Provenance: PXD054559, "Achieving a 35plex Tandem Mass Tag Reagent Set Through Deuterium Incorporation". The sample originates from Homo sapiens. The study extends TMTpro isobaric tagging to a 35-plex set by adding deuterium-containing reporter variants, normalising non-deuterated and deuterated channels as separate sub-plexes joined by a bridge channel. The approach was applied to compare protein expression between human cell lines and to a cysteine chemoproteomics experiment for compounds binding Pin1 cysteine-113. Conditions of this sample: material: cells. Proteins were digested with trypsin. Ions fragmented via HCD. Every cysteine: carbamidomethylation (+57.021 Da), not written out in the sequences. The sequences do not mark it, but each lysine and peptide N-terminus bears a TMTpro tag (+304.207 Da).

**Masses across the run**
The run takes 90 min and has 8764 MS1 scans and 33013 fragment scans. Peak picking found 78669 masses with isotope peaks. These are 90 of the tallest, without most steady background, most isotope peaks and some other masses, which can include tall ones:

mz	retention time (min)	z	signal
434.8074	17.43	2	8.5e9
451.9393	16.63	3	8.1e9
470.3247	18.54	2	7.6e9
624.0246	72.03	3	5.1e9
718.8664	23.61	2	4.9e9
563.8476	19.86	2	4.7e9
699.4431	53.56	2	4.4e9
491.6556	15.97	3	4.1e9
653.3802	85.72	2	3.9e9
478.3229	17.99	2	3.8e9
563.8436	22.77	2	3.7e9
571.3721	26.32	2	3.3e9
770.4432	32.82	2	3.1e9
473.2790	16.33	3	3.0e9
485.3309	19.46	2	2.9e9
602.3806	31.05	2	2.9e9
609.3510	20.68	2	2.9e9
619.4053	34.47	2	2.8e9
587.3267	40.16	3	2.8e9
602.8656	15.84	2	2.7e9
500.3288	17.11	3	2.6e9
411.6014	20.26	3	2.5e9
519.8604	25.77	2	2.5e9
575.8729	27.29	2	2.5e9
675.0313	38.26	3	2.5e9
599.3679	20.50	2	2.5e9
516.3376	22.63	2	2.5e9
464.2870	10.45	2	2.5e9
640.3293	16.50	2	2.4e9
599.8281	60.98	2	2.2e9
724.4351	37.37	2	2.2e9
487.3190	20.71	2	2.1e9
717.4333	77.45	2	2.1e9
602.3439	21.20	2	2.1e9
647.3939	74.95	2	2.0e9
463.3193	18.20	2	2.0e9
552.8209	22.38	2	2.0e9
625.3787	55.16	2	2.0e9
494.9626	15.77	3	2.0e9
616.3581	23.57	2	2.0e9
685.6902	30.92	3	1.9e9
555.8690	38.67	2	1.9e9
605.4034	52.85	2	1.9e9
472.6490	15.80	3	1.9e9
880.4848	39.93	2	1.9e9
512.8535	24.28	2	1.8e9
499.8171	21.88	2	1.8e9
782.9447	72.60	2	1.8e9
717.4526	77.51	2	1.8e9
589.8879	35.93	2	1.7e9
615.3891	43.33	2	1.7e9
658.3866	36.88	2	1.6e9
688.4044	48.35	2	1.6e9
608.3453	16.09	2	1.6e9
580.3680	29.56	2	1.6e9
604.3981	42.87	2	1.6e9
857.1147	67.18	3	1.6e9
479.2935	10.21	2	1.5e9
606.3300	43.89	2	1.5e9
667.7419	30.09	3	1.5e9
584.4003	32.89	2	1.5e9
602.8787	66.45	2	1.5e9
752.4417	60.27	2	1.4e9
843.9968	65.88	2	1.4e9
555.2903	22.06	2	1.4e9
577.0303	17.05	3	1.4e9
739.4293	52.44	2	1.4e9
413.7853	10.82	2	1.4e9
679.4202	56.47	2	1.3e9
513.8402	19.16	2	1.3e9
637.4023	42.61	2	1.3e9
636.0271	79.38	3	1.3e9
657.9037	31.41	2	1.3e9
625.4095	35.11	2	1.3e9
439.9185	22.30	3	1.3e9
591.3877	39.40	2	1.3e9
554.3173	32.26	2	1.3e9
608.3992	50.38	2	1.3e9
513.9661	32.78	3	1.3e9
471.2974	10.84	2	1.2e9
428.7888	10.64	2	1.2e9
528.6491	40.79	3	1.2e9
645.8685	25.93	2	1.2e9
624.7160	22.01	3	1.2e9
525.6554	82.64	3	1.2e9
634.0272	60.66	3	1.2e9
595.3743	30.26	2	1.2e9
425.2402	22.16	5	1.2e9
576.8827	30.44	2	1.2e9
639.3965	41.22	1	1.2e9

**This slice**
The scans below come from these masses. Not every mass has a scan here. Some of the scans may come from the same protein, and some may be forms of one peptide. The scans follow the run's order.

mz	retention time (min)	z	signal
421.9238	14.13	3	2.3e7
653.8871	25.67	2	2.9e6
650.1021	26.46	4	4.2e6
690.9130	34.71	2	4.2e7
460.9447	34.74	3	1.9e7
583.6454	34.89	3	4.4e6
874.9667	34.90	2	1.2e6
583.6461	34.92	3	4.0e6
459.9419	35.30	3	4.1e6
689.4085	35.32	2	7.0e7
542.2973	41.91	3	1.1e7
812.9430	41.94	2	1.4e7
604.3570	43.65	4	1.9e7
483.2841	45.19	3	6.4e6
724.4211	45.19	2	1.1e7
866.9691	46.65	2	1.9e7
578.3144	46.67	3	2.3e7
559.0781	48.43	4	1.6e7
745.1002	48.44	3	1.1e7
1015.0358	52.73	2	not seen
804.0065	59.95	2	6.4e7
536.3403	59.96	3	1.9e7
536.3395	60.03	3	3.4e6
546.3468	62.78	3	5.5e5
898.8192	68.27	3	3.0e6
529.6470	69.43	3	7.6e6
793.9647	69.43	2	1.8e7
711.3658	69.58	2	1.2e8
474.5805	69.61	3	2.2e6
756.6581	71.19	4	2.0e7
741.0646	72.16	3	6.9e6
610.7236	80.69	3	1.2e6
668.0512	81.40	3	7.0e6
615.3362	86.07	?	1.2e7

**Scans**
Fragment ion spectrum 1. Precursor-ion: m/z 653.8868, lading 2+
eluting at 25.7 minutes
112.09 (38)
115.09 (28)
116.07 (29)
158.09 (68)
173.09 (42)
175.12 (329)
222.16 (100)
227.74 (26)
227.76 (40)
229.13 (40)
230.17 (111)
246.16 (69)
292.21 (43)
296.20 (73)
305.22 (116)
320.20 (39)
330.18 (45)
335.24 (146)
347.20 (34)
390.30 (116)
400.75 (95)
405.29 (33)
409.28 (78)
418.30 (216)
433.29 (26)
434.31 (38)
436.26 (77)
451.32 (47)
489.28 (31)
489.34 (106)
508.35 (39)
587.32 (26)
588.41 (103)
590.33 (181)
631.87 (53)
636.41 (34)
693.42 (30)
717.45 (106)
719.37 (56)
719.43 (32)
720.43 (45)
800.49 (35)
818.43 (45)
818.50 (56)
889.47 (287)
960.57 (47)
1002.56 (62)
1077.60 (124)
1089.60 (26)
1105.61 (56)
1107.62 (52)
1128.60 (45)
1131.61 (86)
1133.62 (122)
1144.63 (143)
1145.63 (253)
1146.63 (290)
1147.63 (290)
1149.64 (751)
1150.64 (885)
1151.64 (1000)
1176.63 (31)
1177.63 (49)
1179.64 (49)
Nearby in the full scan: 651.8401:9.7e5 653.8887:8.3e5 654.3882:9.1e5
Annotation: 175.12 (y1) | 246.16 (y2) | 347.20 (y3) | 489.28 (y5) | 590.33 (y6) | 719.37 (y7) | 818.43 (y8) | 889.47 (y9) | 418.30 (b1) | 489.34 (b2) | 588.41 (b3) | 717.45 (b4) | 818.50 (b5) | 960.57 (b7) | 158.09 (y1-NH3) | 229.13 (y2-NH3) | 330.18 (y3-NH3) | 800.49 (b5-H2O) | 390.30 (a1) | 112.09 (imm. R-NH3) | 305.22 (cleaved tag)
Peptide: IAVETAATAR [firm]

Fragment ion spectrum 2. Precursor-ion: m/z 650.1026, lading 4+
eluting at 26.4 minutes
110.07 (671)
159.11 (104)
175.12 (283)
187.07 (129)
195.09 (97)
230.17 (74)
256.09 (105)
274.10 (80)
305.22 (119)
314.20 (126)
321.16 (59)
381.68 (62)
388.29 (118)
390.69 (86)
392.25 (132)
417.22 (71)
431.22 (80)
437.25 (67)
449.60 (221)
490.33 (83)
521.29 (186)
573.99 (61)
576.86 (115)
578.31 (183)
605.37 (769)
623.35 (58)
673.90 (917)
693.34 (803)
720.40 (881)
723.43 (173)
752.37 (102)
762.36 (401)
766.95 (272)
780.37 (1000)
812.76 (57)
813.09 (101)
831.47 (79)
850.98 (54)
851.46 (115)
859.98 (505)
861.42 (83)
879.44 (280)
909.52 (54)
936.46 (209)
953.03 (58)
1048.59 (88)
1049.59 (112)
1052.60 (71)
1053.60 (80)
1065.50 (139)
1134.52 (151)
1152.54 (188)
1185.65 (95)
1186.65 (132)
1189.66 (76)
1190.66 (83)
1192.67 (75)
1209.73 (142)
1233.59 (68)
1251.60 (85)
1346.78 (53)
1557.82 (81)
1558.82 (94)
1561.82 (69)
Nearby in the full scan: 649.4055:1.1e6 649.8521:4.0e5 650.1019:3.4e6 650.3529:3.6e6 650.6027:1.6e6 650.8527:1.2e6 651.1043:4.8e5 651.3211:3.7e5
Annotation: 175.12 (y1) | 437.25 (y3) | 623.35 (y5) | 720.40 (y6) | 576.86 (y7(2+)) | 1209.73 (y8) | 605.37 (y8(2+)) | 1346.78 (y9) | 673.90 (y9(2+)) | 449.60 (y9(3+)) | 723.43 (y10(2+)) | 766.95 (y11(2+)) | 831.47 (y12(2+)) | 859.98 (y13(2+)) | 909.52 (y14(2+)) | 953.03 (y15(2+)) | 392.25 (b1) | 521.29 (b2) | 578.31 (b3) | 693.34 (b4) | 780.37 (b5) | 879.44 (b6) | 936.46 (b7) | 1065.50 (b8) | 1152.54 (b9) | 1251.60 (b10) | 321.16 (y2-NH3) | 850.98 (y13-H2O(2+)) | 762.36 (b5-H2O) | 1134.52 (b9-H2O) | 1233.59 (b10-H2O) | 752.37 (a5) | 187.07 (internal EG) | 195.09 (internal HG) | 256.09 (internal GES-H2O) | 274.10 (internal GES) | 490.33 (internal GK) | 110.07 (imm. H) | 305.22 (cleaved tag)
Peptide: SEGDSVGESVHGKPSVVYR [firm]

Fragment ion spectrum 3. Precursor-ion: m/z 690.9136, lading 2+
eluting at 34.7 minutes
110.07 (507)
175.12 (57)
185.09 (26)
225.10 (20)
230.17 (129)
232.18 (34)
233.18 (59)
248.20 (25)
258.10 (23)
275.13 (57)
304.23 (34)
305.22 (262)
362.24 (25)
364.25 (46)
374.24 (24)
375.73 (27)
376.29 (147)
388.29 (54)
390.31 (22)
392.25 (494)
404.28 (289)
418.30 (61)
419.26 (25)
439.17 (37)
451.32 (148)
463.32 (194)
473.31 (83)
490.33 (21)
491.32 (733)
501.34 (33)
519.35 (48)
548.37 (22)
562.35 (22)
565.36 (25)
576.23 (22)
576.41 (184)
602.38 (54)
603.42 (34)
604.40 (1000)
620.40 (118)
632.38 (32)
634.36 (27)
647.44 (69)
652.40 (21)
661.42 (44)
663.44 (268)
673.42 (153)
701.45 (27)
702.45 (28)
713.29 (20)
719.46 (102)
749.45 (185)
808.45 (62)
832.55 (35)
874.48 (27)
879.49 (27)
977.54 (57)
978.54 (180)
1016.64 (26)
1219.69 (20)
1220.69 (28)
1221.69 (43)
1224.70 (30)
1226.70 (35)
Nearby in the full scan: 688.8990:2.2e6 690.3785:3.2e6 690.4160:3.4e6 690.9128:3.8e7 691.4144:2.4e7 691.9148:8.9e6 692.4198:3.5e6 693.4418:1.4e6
Annotation: 451.32 (y1) | 565.36 (y2) | 652.40 (y3) | 749.45 (y4) | 977.54 (y6) | 404.28 (b1) | 501.34 (b2) | 632.38 (b3) | 376.29 (a1) | 305.22 (cleaved tag)
Peptide: VPMPSNK [good]

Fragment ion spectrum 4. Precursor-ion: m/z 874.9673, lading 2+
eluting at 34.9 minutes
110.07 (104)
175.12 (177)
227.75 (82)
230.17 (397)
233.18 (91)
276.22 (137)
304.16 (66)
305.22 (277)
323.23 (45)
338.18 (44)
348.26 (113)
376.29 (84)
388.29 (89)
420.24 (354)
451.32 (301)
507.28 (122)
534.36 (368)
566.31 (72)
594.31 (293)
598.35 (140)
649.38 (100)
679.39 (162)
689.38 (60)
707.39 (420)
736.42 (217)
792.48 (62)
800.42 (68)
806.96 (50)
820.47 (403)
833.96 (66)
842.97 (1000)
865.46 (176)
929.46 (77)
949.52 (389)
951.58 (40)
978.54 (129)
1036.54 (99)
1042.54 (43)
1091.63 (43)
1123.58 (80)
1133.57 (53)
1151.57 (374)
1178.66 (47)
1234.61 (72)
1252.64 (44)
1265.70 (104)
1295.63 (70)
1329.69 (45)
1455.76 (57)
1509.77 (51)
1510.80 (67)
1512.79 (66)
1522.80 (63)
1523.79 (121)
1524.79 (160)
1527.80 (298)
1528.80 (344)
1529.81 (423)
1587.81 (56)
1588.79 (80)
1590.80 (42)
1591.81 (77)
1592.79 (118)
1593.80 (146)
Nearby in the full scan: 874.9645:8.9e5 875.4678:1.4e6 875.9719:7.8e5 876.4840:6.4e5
Annotation: 451.32 (y1) | 598.35 (y2) | 800.42 (y4) | 929.46 (y5) | 1042.54 (y6) | 1329.69 (y9) | 420.24 (b1) | 507.28 (b2) | 594.31 (b3) | 707.39 (b4) | 820.47 (b5) | 949.52 (b6) | 1036.54 (b7) | 1151.57 (b8) | 534.36 (y2-CH4SO) | 649.38 (y3-CH4SO) | 736.42 (y4-CH4SO) | 865.46 (y5-CH4SO) | 978.54 (y6-CH4SO) | 1091.63 (y7-CH4SO) | 1178.66 (y8-CH4SO) | 1265.70 (y9-CH4SO) | 689.38 (b4-H2O) | 1133.57 (b8-H2O) | 1234.61 (b9-CH4SO) | 566.31 (a3) | 679.39 (a4) | 792.48 (a5) | 1123.58 (a8) | 842.97 (precursor-CH4SO(2+)) | 305.22 (cleaved tag)
Peptide: DSSLLESDM[Oxidation]K [firm]

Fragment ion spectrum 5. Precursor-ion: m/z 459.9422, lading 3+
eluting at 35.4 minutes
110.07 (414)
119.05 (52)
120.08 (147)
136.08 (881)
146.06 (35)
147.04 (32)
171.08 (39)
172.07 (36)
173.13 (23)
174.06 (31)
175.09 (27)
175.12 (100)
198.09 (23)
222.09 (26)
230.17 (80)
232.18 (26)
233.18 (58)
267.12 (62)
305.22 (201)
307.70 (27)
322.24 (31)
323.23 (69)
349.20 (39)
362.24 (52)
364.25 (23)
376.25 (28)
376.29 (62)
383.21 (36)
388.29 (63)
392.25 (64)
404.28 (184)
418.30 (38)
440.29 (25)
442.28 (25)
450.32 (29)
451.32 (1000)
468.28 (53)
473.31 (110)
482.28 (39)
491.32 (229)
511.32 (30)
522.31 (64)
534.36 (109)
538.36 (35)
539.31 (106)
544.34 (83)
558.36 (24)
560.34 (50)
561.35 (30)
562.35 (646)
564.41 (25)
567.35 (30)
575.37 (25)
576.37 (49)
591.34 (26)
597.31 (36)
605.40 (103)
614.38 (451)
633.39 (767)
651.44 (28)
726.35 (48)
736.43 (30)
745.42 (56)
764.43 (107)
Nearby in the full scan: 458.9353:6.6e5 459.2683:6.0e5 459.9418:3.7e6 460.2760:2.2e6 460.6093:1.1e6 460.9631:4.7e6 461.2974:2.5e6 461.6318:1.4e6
Annotation: 451.32 (y1) | 614.38 (y2) | 307.70 (y2(2+)) | 745.42 (y3) | 404.28 (b1) | 491.32 (b2) | 562.35 (b3) | 633.39 (b4) | 764.43 (b5) | 473.31 (b2-H2O) | 544.34 (b3-H2O) | 376.29 (a1) | 534.36 (a3) | 605.40 (a4) | 736.43 (a5) | 136.08 (imm. Y) | 305.22 (cleaved tag)
Peptide: VSAAMYK [firm]

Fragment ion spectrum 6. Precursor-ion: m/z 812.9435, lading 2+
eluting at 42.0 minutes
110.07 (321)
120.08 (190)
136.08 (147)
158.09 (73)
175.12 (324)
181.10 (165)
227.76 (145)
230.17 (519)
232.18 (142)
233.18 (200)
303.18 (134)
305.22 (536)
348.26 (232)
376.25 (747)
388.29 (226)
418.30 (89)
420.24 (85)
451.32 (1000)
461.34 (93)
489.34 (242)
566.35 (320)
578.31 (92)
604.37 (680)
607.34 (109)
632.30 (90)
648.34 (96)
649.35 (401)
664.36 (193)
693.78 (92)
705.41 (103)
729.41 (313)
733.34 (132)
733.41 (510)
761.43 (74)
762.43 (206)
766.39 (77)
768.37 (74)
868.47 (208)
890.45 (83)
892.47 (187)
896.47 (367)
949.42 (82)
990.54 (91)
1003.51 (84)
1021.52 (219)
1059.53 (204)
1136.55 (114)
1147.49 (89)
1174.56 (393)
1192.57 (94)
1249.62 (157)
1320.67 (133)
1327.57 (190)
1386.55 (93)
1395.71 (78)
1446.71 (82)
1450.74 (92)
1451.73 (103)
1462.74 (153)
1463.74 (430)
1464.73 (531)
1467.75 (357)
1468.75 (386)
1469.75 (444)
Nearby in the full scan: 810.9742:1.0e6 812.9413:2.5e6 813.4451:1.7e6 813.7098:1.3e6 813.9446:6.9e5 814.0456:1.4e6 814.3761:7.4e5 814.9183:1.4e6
Annotation: 451.32 (y1) | 566.35 (y2) | 729.41 (y3) | 892.47 (y4) | 1021.52 (y5) | 1136.55 (y6) | 1249.62 (y7) | 376.25 (b1) | 489.34 (b2) | 604.37 (b3) | 733.41 (b4) | 896.47 (b5) | 1059.53 (b6) | 1174.56 (b7) | 1003.51 (y5-H2O) | 348.26 (a1) | 461.34 (a2) | 705.41 (a4) | 868.47 (a5) | 136.08 (imm. Y) | 305.22 (cleaved tag)
Peptide: ALDEYYDK [firm]

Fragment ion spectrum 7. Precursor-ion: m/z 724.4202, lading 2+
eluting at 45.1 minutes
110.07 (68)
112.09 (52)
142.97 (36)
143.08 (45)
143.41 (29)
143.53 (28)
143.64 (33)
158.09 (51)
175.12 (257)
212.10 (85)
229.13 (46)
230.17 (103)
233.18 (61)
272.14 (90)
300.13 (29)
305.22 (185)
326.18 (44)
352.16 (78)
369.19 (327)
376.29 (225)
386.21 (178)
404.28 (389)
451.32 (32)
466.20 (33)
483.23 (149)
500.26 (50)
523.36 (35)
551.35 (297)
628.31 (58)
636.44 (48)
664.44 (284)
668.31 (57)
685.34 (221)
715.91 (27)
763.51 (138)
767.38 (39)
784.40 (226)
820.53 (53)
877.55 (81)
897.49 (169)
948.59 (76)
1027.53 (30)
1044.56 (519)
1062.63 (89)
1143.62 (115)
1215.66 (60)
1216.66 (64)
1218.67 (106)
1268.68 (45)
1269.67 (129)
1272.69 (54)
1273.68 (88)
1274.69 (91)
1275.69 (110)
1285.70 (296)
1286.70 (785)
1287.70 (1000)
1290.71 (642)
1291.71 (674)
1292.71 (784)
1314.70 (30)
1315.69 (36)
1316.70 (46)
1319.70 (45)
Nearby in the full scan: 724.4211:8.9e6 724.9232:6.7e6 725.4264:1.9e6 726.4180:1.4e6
Annotation: 175.12 (y1) | 386.21 (y3) | 500.26 (y4) | 628.31 (y6) | 685.34 (y7) | 784.40 (y8) | 897.49 (y9) | 1044.56 (y10) | 404.28 (b1) | 551.35 (b2) | 664.44 (b3) | 763.51 (b4) | 820.53 (b5) | 877.55 (b6) | 948.59 (b7) | 1062.63 (b8) | 158.09 (y1-NH3) | 272.14 (y2-NH3) | 369.19 (y3-NH3) | 483.23 (y4-NH3) | 668.31 (y7-NH3) | 767.38 (y8-NH3) | 1027.53 (y10-NH3) | 376.29 (a1) | 523.36 (a2) | 636.44 (a3) | 715.91 (precursor-NH3(2+)) | 212.10 (internal NP) | 300.13 (internal GGAN) | 112.09 (imm. R-NH3) | 305.22 (cleaved tag)
Peptide: VFIVGGANPNR [firm]

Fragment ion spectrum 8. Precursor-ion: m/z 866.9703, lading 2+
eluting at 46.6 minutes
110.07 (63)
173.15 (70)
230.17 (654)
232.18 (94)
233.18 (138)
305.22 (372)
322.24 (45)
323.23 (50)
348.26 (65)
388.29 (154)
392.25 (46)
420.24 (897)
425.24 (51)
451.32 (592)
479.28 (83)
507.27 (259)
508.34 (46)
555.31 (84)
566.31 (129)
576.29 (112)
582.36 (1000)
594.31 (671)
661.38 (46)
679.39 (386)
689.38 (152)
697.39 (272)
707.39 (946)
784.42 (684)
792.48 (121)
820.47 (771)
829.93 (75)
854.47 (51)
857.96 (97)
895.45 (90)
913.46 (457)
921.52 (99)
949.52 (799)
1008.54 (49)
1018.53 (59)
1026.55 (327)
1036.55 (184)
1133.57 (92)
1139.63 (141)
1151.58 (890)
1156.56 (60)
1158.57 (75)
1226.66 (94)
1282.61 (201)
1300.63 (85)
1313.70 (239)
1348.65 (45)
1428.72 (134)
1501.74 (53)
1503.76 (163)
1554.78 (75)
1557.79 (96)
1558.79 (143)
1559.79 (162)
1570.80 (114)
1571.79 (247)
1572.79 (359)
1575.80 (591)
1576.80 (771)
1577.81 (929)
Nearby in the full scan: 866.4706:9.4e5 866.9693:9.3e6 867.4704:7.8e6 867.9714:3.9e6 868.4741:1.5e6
Compared with scan 4, the neutral mass is about 15.99 Da lighter. The peaks in common include that scan's b2, b3, b4, b5, b6, b7, b8 and y1. Moved by the same mass: that scan's y2 to 582.36, y4 to 784.42, y5 to 913.46, y6 to 1026.55, y9 to 1313.70.
Annotation: 451.32 (y1) | 582.36 (y2) | 697.39 (y3) | 784.42 (y4) | 913.46 (y5) | 1026.55 (y6) | 1139.63 (y7) | 1226.66 (y8) | 1313.70 (y9) | 420.24 (b1) | 507.27 (b2) | 594.31 (b3) | 707.39 (b4) | 820.47 (b5) | 949.52 (b6) | 1036.55 (b7) | 1151.58 (b8) | 1282.61 (b9) | 895.45 (y5-H2O) | 1008.54 (y6-H2O) | 576.29 (b3-H2O) | 689.38 (b4-H2O) | 1018.53 (b7-H2O) | 1133.57 (b8-H2O) | 392.25 (a1) | 479.28 (a2) | 566.31 (a3) | 679.39 (a4) | 792.48 (a5) | 921.52 (a6) | 857.96 (precursor-H2O(2+)) | 305.22 (cleaved tag)
Peptide: DSSLLESDMK [firm]

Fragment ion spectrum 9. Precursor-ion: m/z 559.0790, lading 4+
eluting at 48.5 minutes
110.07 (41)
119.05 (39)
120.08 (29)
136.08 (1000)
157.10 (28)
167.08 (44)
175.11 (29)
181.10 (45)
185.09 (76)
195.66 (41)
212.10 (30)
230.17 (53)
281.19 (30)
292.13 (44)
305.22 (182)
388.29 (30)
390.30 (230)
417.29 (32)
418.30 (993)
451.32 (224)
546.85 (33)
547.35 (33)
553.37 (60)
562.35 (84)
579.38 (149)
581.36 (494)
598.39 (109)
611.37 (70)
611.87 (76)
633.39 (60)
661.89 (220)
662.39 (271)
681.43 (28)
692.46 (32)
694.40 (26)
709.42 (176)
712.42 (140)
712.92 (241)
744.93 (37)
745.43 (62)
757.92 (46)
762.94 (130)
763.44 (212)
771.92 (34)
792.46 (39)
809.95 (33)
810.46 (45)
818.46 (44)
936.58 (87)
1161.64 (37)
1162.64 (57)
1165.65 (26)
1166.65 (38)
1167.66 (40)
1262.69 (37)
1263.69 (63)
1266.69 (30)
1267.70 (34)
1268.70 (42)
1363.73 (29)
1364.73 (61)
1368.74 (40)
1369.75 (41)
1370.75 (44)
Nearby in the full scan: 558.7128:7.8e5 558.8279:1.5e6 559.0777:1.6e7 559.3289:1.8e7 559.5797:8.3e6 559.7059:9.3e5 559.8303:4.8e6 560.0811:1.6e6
Annotation: 451.32 (y1) | 579.38 (y2) | 692.46 (y3) | 936.58 (y5) | 546.85 (y6(2+)) | 611.37 (y7(2+)) | 661.89 (y8(2+)) | 712.42 (y9(2+)) | 762.94 (y10(2+)) | 418.30 (b1) | 581.36 (b2) | 709.42 (b3) | 562.35 (y2-NH3) | 818.46 (y11-NH3(2+)) | 792.46 (b4-H2O) | 390.30 (a1) | 553.37 (a2) | 681.43 (a3) | 292.13 (internal YQ) | 120.08 (imm. F) | 136.08 (imm. Y) | 305.22 (cleaved tag) | 547.35 (y6(2+)+i) | 611.87 (y7(2+)+i) | 662.39 (y8(2+)+i) | 712.92 (y9(2+)+i) | 763.44 (y10(2+)+i)
Peptide: IYQTTTERPFIQK [firm]

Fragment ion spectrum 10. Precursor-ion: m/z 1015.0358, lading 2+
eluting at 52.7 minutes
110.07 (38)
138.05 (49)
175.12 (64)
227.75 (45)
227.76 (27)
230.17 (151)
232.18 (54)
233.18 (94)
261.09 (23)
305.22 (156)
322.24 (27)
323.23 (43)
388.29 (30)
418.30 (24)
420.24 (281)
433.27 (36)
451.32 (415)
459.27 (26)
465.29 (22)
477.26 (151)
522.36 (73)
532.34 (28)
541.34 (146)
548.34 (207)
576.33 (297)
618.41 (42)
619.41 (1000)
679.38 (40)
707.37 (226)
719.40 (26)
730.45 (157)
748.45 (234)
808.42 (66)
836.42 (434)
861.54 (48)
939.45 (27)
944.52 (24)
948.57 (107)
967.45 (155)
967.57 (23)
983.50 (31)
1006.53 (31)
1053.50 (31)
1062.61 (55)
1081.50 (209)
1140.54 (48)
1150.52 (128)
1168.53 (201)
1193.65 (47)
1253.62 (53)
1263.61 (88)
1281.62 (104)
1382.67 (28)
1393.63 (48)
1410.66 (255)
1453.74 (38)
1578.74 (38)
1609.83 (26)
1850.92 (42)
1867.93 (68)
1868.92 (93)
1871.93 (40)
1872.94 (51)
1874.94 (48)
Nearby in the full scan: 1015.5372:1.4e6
Annotation: 451.32 (y1) | 522.36 (y2) | 619.41 (y3) | 748.45 (y4) | 861.54 (y5) | 948.57 (y6) | 1062.61 (y7) | 1193.65 (y8) | 1453.74 (y10) | 1609.83 (y12) | 420.24 (b1) | 477.26 (b2) | 576.33 (b3) | 707.37 (b4) | 836.42 (b5) | 967.45 (b6) | 1081.50 (b7) | 1168.53 (b8) | 1281.62 (b9) | 1410.66 (b10) | 1578.74 (b12) | 730.45 (y4-H2O) | 1150.52 (b8-H2O) | 1263.61 (b9-H2O) | 1393.63 (b10-NH3) | 548.34 (a3) | 679.38 (a4) | 808.42 (a5) | 1053.50 (a7) | 1140.54 (a8) | 1253.62 (a9) | 1382.67 (a10) | 261.09 (internal ME) | 305.22 (cleaved tag)
Peptide: DGVMEMNSIEPAK [firm]

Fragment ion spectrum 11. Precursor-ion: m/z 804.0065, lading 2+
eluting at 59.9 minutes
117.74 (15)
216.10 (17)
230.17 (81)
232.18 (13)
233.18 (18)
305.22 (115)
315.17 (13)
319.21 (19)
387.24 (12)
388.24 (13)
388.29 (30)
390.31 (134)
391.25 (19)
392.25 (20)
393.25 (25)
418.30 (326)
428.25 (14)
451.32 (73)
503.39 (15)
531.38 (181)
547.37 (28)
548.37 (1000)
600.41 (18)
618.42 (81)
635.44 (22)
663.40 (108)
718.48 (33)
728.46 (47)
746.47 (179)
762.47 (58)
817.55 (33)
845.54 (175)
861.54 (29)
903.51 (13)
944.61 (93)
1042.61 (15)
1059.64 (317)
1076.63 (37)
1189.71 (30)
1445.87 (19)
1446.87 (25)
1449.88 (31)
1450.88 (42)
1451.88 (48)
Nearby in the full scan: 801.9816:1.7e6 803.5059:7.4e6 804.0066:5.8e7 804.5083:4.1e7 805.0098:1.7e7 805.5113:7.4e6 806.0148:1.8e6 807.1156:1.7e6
Annotation: 451.32 (y1) | 548.37 (y2) | 663.40 (y3) | 762.47 (y4) | 861.54 (y5) | 1076.63 (y7) | 1189.71 (y8) | 418.30 (b1) | 531.38 (b2) | 618.42 (b3) | 746.47 (b4) | 845.54 (b5) | 944.61 (b6) | 1059.64 (b7) | 600.41 (b3-H2O) | 728.46 (b4-H2O) | 1042.61 (b7-NH3) | 390.31 (a1) | 503.39 (a2) | 718.48 (a4) | 817.55 (a5) | 216.10 (internal SQ) | 315.17 (internal SQV) | 428.25 (internal ISQV) | 305.22 (cleaved tag)
Peptide: IISQVVDPK [firm]

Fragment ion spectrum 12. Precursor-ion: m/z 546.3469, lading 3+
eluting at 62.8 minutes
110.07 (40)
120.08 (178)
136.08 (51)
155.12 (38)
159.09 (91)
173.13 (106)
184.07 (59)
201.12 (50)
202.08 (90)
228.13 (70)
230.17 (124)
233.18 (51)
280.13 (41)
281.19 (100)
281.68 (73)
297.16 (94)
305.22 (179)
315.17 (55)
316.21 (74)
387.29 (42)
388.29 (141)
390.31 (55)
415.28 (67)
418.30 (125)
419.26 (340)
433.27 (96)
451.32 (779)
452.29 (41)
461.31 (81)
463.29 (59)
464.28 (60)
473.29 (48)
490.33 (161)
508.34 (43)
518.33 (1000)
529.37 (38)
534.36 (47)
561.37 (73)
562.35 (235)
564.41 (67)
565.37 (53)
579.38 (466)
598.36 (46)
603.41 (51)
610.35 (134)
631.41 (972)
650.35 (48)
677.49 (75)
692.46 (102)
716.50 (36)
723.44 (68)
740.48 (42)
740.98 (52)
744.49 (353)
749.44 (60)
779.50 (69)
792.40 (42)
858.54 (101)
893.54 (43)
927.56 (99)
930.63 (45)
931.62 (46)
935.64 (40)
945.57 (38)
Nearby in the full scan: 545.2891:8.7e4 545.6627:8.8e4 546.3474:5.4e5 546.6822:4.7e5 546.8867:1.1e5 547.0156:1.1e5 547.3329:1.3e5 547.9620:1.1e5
Annotation: 451.32 (y1) | 579.38 (y2) | 692.46 (y3) | 779.50 (y4) | 893.54 (y5) | 419.26 (b1) | 518.33 (b2) | 631.41 (b3) | 744.49 (b4) | 858.54 (b5) | 945.57 (b6) | 561.37 (y2-H2O) | 562.35 (y2-NH3) | 281.68 (y2-NH3(2+)) | 927.56 (b6-H2O) | 490.33 (a2) | 603.41 (a3) | 716.50 (a4) | 173.13 (internal SL-CO) | 184.07 (internal NS-H2O) | 201.12 (internal SL) | 202.08 (internal NS) | 228.13 (internal LN) | 297.16 (internal LNS-H2O) | 315.17 (internal LNS) | 305.22 (cleaved tag)
Peptide: NVLLNSLQK [firm]

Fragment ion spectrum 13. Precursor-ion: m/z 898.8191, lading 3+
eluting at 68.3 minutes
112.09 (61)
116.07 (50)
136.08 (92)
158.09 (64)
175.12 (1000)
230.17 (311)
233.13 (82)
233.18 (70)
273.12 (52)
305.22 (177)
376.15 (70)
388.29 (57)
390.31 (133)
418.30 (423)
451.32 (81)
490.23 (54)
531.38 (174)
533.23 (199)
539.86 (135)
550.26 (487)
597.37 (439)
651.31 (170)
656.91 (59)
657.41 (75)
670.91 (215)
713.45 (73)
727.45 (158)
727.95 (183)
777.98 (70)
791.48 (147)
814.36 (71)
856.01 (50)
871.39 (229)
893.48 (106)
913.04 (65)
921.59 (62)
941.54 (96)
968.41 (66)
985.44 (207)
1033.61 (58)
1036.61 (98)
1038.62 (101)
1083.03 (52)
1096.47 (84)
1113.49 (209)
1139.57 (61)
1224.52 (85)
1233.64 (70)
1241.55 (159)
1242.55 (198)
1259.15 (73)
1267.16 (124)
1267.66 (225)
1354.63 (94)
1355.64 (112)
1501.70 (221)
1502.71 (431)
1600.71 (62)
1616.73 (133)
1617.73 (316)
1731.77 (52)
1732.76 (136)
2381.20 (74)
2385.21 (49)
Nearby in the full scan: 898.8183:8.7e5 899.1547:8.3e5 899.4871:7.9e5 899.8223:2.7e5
Annotation: 175.12 (y1) | 550.26 (y4) | 651.31 (y5) | 814.36 (y6) | 871.39 (y7) | 985.44 (y8) | 1113.49 (y9) | 1241.55 (y10) | 1354.63 (y11) | 1501.70 (y12) | 1616.73 (y13) | 1731.77 (y14) | 418.30 (b1) | 531.38 (b2) | 539.86 (b4(2+)) | 597.37 (b5(2+)) | 670.91 (b6(2+)) | 727.45 (b7(2+)) | 791.48 (b8(2+)) | 158.09 (y1-NH3) | 273.12 (y2-NH3) | 533.23 (y4-NH3) | 968.41 (y8-NH3) | 1096.47 (y9-NH3) | 1224.52 (y10-NH3) | 390.31 (a1) | 376.15 (internal PYD) | 112.09 (imm. R-NH3) | 136.08 (imm. Y) | 305.22 (cleaved tag) | 727.95 (b7(2+)+i) | 1242.55 (y10+i) | 1355.64 (y11+i)
Peptide: LIKDDFLQQNGYTPYDR [firm]

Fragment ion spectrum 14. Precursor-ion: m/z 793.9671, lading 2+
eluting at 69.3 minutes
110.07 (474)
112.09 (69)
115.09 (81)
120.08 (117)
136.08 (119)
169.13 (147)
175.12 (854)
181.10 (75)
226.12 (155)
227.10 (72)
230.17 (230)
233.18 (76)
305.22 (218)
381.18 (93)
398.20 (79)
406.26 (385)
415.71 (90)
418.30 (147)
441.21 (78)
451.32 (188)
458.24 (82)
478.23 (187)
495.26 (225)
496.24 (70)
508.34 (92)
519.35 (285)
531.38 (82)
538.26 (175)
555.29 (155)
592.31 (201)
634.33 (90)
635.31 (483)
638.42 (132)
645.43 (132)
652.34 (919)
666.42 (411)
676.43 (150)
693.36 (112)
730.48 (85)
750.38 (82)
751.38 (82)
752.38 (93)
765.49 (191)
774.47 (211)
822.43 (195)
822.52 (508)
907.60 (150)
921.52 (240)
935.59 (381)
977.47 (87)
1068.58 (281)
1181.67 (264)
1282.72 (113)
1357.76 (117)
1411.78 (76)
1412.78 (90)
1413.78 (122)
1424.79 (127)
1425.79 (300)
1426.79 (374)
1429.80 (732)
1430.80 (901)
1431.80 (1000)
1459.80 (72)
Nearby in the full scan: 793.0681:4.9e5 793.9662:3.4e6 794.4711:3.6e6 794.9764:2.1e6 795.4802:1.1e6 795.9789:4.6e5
Annotation: 175.12 (y1) | 458.24 (y4) | 555.29 (y5) | 652.34 (y6) | 921.52 (y9) | 1068.58 (y10) | 1181.67 (y11) | 406.26 (b1) | 519.35 (b2) | 666.42 (b3) | 935.59 (b6) | 441.21 (y4-NH3) | 538.26 (y5-NH3) | 634.33 (y6-H2O) | 635.31 (y6-NH3) | 638.42 (a3) | 907.60 (a6) | 381.18 (internal PPAD) | 478.23 (internal PPPAD) | 112.09 (imm. R-NH3) | 120.08 (imm. F) | 305.22 (cleaved tag)
Peptide: TLFVGLPPPADR [firm]

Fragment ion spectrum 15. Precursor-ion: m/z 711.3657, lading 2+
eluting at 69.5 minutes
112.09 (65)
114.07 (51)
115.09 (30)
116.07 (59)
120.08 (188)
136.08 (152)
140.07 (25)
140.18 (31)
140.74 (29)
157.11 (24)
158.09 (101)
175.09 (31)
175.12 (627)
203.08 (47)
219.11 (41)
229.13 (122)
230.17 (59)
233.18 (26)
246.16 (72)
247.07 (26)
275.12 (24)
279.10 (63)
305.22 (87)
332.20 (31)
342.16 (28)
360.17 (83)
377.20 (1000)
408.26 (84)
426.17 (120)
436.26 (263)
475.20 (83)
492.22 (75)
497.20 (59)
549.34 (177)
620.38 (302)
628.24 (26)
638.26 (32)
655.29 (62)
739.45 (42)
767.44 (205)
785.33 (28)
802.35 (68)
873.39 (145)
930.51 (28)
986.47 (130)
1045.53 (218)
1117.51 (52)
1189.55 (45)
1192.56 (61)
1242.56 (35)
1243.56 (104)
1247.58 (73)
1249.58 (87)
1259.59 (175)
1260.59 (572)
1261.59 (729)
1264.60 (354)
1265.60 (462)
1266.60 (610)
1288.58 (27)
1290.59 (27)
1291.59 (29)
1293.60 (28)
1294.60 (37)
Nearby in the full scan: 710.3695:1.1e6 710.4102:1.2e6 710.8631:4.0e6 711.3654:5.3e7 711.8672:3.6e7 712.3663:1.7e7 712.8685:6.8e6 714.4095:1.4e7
Annotation: 175.12 (y1) | 246.16 (y2) | 377.20 (y3) | 492.22 (y4) | 655.29 (y5) | 802.35 (y6) | 873.39 (y7) | 986.47 (y8) | 436.26 (b1) | 549.34 (b2) | 620.38 (b3) | 767.44 (b4) | 930.51 (b5) | 1045.53 (b6) | 157.11 (y1-H2O) | 158.09 (y1-NH3) | 229.13 (y2-NH3) | 360.17 (y3-NH3) | 475.20 (y4-NH3) | 638.26 (y5-NH3) | 785.33 (y6-NH3) | 408.26 (a1) | 739.45 (a4) | 175.09 (internal MA-CO) | 203.08 (internal MA) | 219.11 (internal AF) | 247.07 (internal DM) | 279.10 (internal YD) | 332.20 (internal IAF) | 426.17 (internal FYD) | 497.20 (internal AFYD) | 112.09 (imm. R-NH3) | 120.08 (imm. F) | 136.08 (imm. Y) | 305.22 (cleaved tag)
Peptide: MIAFYDMAR [firm]

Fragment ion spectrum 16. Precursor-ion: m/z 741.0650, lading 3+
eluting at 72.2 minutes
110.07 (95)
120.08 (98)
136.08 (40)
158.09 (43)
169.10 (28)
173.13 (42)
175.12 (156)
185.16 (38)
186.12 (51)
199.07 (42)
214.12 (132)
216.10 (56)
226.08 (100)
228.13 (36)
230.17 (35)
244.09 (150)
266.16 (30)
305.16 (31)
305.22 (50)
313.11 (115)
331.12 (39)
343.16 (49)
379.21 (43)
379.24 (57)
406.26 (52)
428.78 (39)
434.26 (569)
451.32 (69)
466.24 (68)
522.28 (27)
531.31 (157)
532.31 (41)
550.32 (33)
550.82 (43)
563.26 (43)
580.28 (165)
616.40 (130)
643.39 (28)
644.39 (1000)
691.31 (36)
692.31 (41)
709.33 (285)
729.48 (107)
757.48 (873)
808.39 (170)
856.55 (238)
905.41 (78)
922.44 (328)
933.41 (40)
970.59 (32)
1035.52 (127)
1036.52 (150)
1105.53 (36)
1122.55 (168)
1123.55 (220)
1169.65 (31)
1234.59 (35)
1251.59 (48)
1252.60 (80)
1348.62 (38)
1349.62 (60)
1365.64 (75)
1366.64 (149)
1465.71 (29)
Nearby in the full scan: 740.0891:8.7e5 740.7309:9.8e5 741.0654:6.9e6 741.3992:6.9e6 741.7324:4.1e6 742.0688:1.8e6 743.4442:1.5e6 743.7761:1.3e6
Annotation: 175.12 (y1) | 379.21 (y3) | 466.24 (y4) | 580.28 (y5) | 709.33 (y6) | 808.39 (y7) | 922.44 (y8) | 1035.52 (y9) | 1122.55 (y10) | 1251.59 (y11) | 1365.64 (y12) | 434.26 (b1) | 531.31 (b2) | 644.39 (b3) | 757.48 (b4) | 856.55 (b5) | 970.59 (b6) | 158.09 (y1-NH3) | 305.16 (y2-NH3) | 563.26 (y5-NH3) | 691.31 (y6-H2O) | 905.41 (y8-NH3) | 1105.53 (y10-NH3) | 1348.62 (y12-NH3) | 406.26 (a1) | 616.40 (a3) | 729.48 (a4) | 186.12 (internal VN-CO) | 214.12 (internal VN) | 216.10 (internal NE-CO) | 226.08 (internal NE-H2O) | 228.13 (internal LN) | 244.09 (internal NE) | 313.11 (internal NES-H2O) | 331.12 (internal NES) | 343.16 (internal VNE) | 120.08 (imm. F) | 305.22 (cleaved tag) | 1036.52 (y9+i) | 1123.55 (y10+i) | 1349.62 (y12-NH3+i)
Peptide: EPLLVNESLNVENSGFR [firm]

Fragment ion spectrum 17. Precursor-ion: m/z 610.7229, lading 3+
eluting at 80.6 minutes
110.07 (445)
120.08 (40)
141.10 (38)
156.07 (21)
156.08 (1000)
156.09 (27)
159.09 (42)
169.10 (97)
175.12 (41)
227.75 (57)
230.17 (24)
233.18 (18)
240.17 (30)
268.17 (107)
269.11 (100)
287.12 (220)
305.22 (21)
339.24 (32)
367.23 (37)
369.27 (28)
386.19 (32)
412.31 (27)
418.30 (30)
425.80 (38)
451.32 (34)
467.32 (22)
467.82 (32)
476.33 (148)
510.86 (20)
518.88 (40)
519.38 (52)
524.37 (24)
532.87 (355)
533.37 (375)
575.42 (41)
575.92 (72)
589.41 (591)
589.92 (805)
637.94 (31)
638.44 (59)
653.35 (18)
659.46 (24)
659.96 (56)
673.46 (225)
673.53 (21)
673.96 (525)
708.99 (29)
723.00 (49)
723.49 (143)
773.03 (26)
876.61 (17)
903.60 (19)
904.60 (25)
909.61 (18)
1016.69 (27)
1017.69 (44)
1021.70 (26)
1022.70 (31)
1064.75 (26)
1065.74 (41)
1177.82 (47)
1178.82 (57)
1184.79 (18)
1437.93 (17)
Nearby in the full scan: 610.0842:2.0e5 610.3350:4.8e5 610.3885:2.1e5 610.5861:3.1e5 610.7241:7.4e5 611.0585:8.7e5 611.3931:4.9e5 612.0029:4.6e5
Annotation: 156.08 (y1) | 287.12 (y2) | 386.19 (y3) | 653.35 (y6) | 369.27 (b1(2+)) | 425.80 (b2(2+)) | 476.33 (b3(2+)) | 1064.75 (b4) | 532.87 (b4(2+)) | 1177.82 (b5) | 589.41 (b5(2+)) | 637.94 (b6(2+)) | 673.46 (b7(2+)) | 723.00 (b8(2+)) | 269.11 (y2-H2O) | 467.32 (b3-H2O(2+)) | 141.10 (internal PA-CO) | 169.10 (internal PA) | 268.17 (internal PAV) | 367.23 (internal PAVV) | 110.07 (imm. H) | 305.22 (cleaved tag) | 533.37 (b4(2+)+i) | 589.92 (b5(2+)+i) | 1178.82 (b5+i)
Peptide: KLTLLPAVVMH [firm]

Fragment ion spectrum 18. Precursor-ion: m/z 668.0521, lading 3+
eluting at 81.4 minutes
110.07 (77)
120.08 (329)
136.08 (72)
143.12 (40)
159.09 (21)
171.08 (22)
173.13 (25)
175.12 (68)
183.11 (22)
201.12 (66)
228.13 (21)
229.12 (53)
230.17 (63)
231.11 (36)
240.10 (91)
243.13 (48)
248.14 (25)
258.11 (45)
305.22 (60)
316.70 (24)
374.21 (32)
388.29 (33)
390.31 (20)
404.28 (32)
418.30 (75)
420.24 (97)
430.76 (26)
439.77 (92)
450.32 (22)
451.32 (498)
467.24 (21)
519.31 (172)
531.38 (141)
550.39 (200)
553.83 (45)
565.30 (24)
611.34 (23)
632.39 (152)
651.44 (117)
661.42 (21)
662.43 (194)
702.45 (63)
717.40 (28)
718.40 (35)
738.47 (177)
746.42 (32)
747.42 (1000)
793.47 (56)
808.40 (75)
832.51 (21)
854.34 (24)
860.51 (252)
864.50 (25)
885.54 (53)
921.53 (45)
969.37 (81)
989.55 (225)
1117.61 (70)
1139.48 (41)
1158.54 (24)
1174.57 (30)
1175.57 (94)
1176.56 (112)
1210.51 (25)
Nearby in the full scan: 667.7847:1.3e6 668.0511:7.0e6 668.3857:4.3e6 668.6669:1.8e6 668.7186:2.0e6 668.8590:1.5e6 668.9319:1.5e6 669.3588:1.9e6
Annotation: 451.32 (y1) | 550.39 (y2) | 651.44 (y3) | 738.47 (y4) | 885.54 (y5) | 420.24 (b1) | 519.31 (b2) | 632.39 (b3) | 747.42 (b4) | 860.51 (b5) | 989.55 (b6) | 1117.61 (b7) | 832.51 (a5) | 173.13 (internal TV-CO) | 183.11 (internal TV-H2O) | 201.12 (internal TV) | 229.12 (internal LD) | 240.10 (internal EQ-H2O) | 243.13 (internal IE) | 258.11 (internal EQ) | 120.08 (imm. F) | 305.22 (cleaved tag)
Peptide: DVLDIEQFSTVK [firm]

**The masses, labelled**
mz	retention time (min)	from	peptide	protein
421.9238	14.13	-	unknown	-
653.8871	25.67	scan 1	IAVETAATAR	GRK6
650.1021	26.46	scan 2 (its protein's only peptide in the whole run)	SEGDSVGESVHGKPSVVYR	RER1 (rests on one peptide)
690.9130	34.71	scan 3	VPMPSNK	IWS1
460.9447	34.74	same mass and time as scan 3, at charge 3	VPMPSNK	IWS1
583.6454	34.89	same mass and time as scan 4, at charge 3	DSSLLESDM[Oxidation]K	NVL
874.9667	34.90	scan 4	DSSLLESDM[Oxidation]K	NVL
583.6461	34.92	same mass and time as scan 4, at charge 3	DSSLLESDM[Oxidation]K	NVL
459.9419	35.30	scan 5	VSAAMYK	CYFIP1
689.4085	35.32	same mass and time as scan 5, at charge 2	VSAAMYK	CYFIP1
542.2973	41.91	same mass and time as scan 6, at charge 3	ALDEYYDK	ATP6V1A
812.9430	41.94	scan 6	ALDEYYDK	ATP6V1A
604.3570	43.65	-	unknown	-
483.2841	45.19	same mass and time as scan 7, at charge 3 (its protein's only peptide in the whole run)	VFIVGGANPNR	RABEPK (rests on one peptide)
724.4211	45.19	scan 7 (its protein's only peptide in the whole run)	VFIVGGANPNR	RABEPK (rests on one peptide)
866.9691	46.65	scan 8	DSSLLESDMK	NVL
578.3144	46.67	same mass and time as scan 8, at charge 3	DSSLLESDMK	NVL
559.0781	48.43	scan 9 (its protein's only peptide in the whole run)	IYQTTTERPFIQK	ATG5 (rests on one peptide)
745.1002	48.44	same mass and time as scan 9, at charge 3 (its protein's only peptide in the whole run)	IYQTTTERPFIQK	ATG5 (rests on one peptide)
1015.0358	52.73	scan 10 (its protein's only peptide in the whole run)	DGVMEMNSIEPAK	SLC2A3 (rests on one peptide)
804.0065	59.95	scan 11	IISQVVDPK	BOD1L1 (or a close relative)
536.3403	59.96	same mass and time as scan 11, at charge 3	IISQVVDPK	BOD1L1 (or a close relative)
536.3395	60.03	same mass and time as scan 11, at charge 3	IISQVVDPK	BOD1L1 (or a close relative)
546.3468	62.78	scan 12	NVLLNSLQK	BOD1L1
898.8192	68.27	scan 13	LIKDDFLQQNGYTPYDR	ATP6V1A
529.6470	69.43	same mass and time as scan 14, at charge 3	TLFVGLPPPADR	NVL
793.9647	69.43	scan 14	TLFVGLPPPADR	NVL
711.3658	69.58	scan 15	MIAFYDMAR	ATP6V1A
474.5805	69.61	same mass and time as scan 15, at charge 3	MIAFYDMAR	ATP6V1A
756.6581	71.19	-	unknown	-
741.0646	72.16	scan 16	EPLLVNESLNVENSGFR	BOD1L1
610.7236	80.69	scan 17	KLTLLPAVVMH	IWS1
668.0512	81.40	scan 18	DVLDIEQFSTVK	GRK6 (or a close relative)
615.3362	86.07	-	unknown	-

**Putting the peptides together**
- Scans 1 and 18: 2 peptides of Isoform GRK6B of G protein-coupled receptor kinase 6 (GRK6, P43250-2). These scans cover residues 476-487 and 561-570 of its 589 residues. 1 of the peptides could also come from a close relative.
- Scans 3 and 17: 2 peptides of Protein IWS1 homolog (IWS1, Q96ST2). These scans cover residues 587-597 and 754-760 of its 819 residues.
- Scans 4, 8 and 14: 2 peptides of Nuclear valosin-containing protein-like (NVL, O15381). These scans cover residues 209-218 and 743-754 of its 856 residues.
- Scans 6, 13 and 15: 3 peptides of V-type proton ATPase catalytic subunit A (ATP6V1A, P38606). These scans cover residues 460-467, 514-530 and 544-552 of its 617 residues.
- Scans 11, 12 and 16: 3 peptides of Biorientation of chromosomes in cell division protein 1-like 1 (BOD1L1, Q8NFC6). These scans cover residues 134-142, 2463-2471 and 2707-2723 of its 3051 residues. 1 of the peptides could also come from a close relative.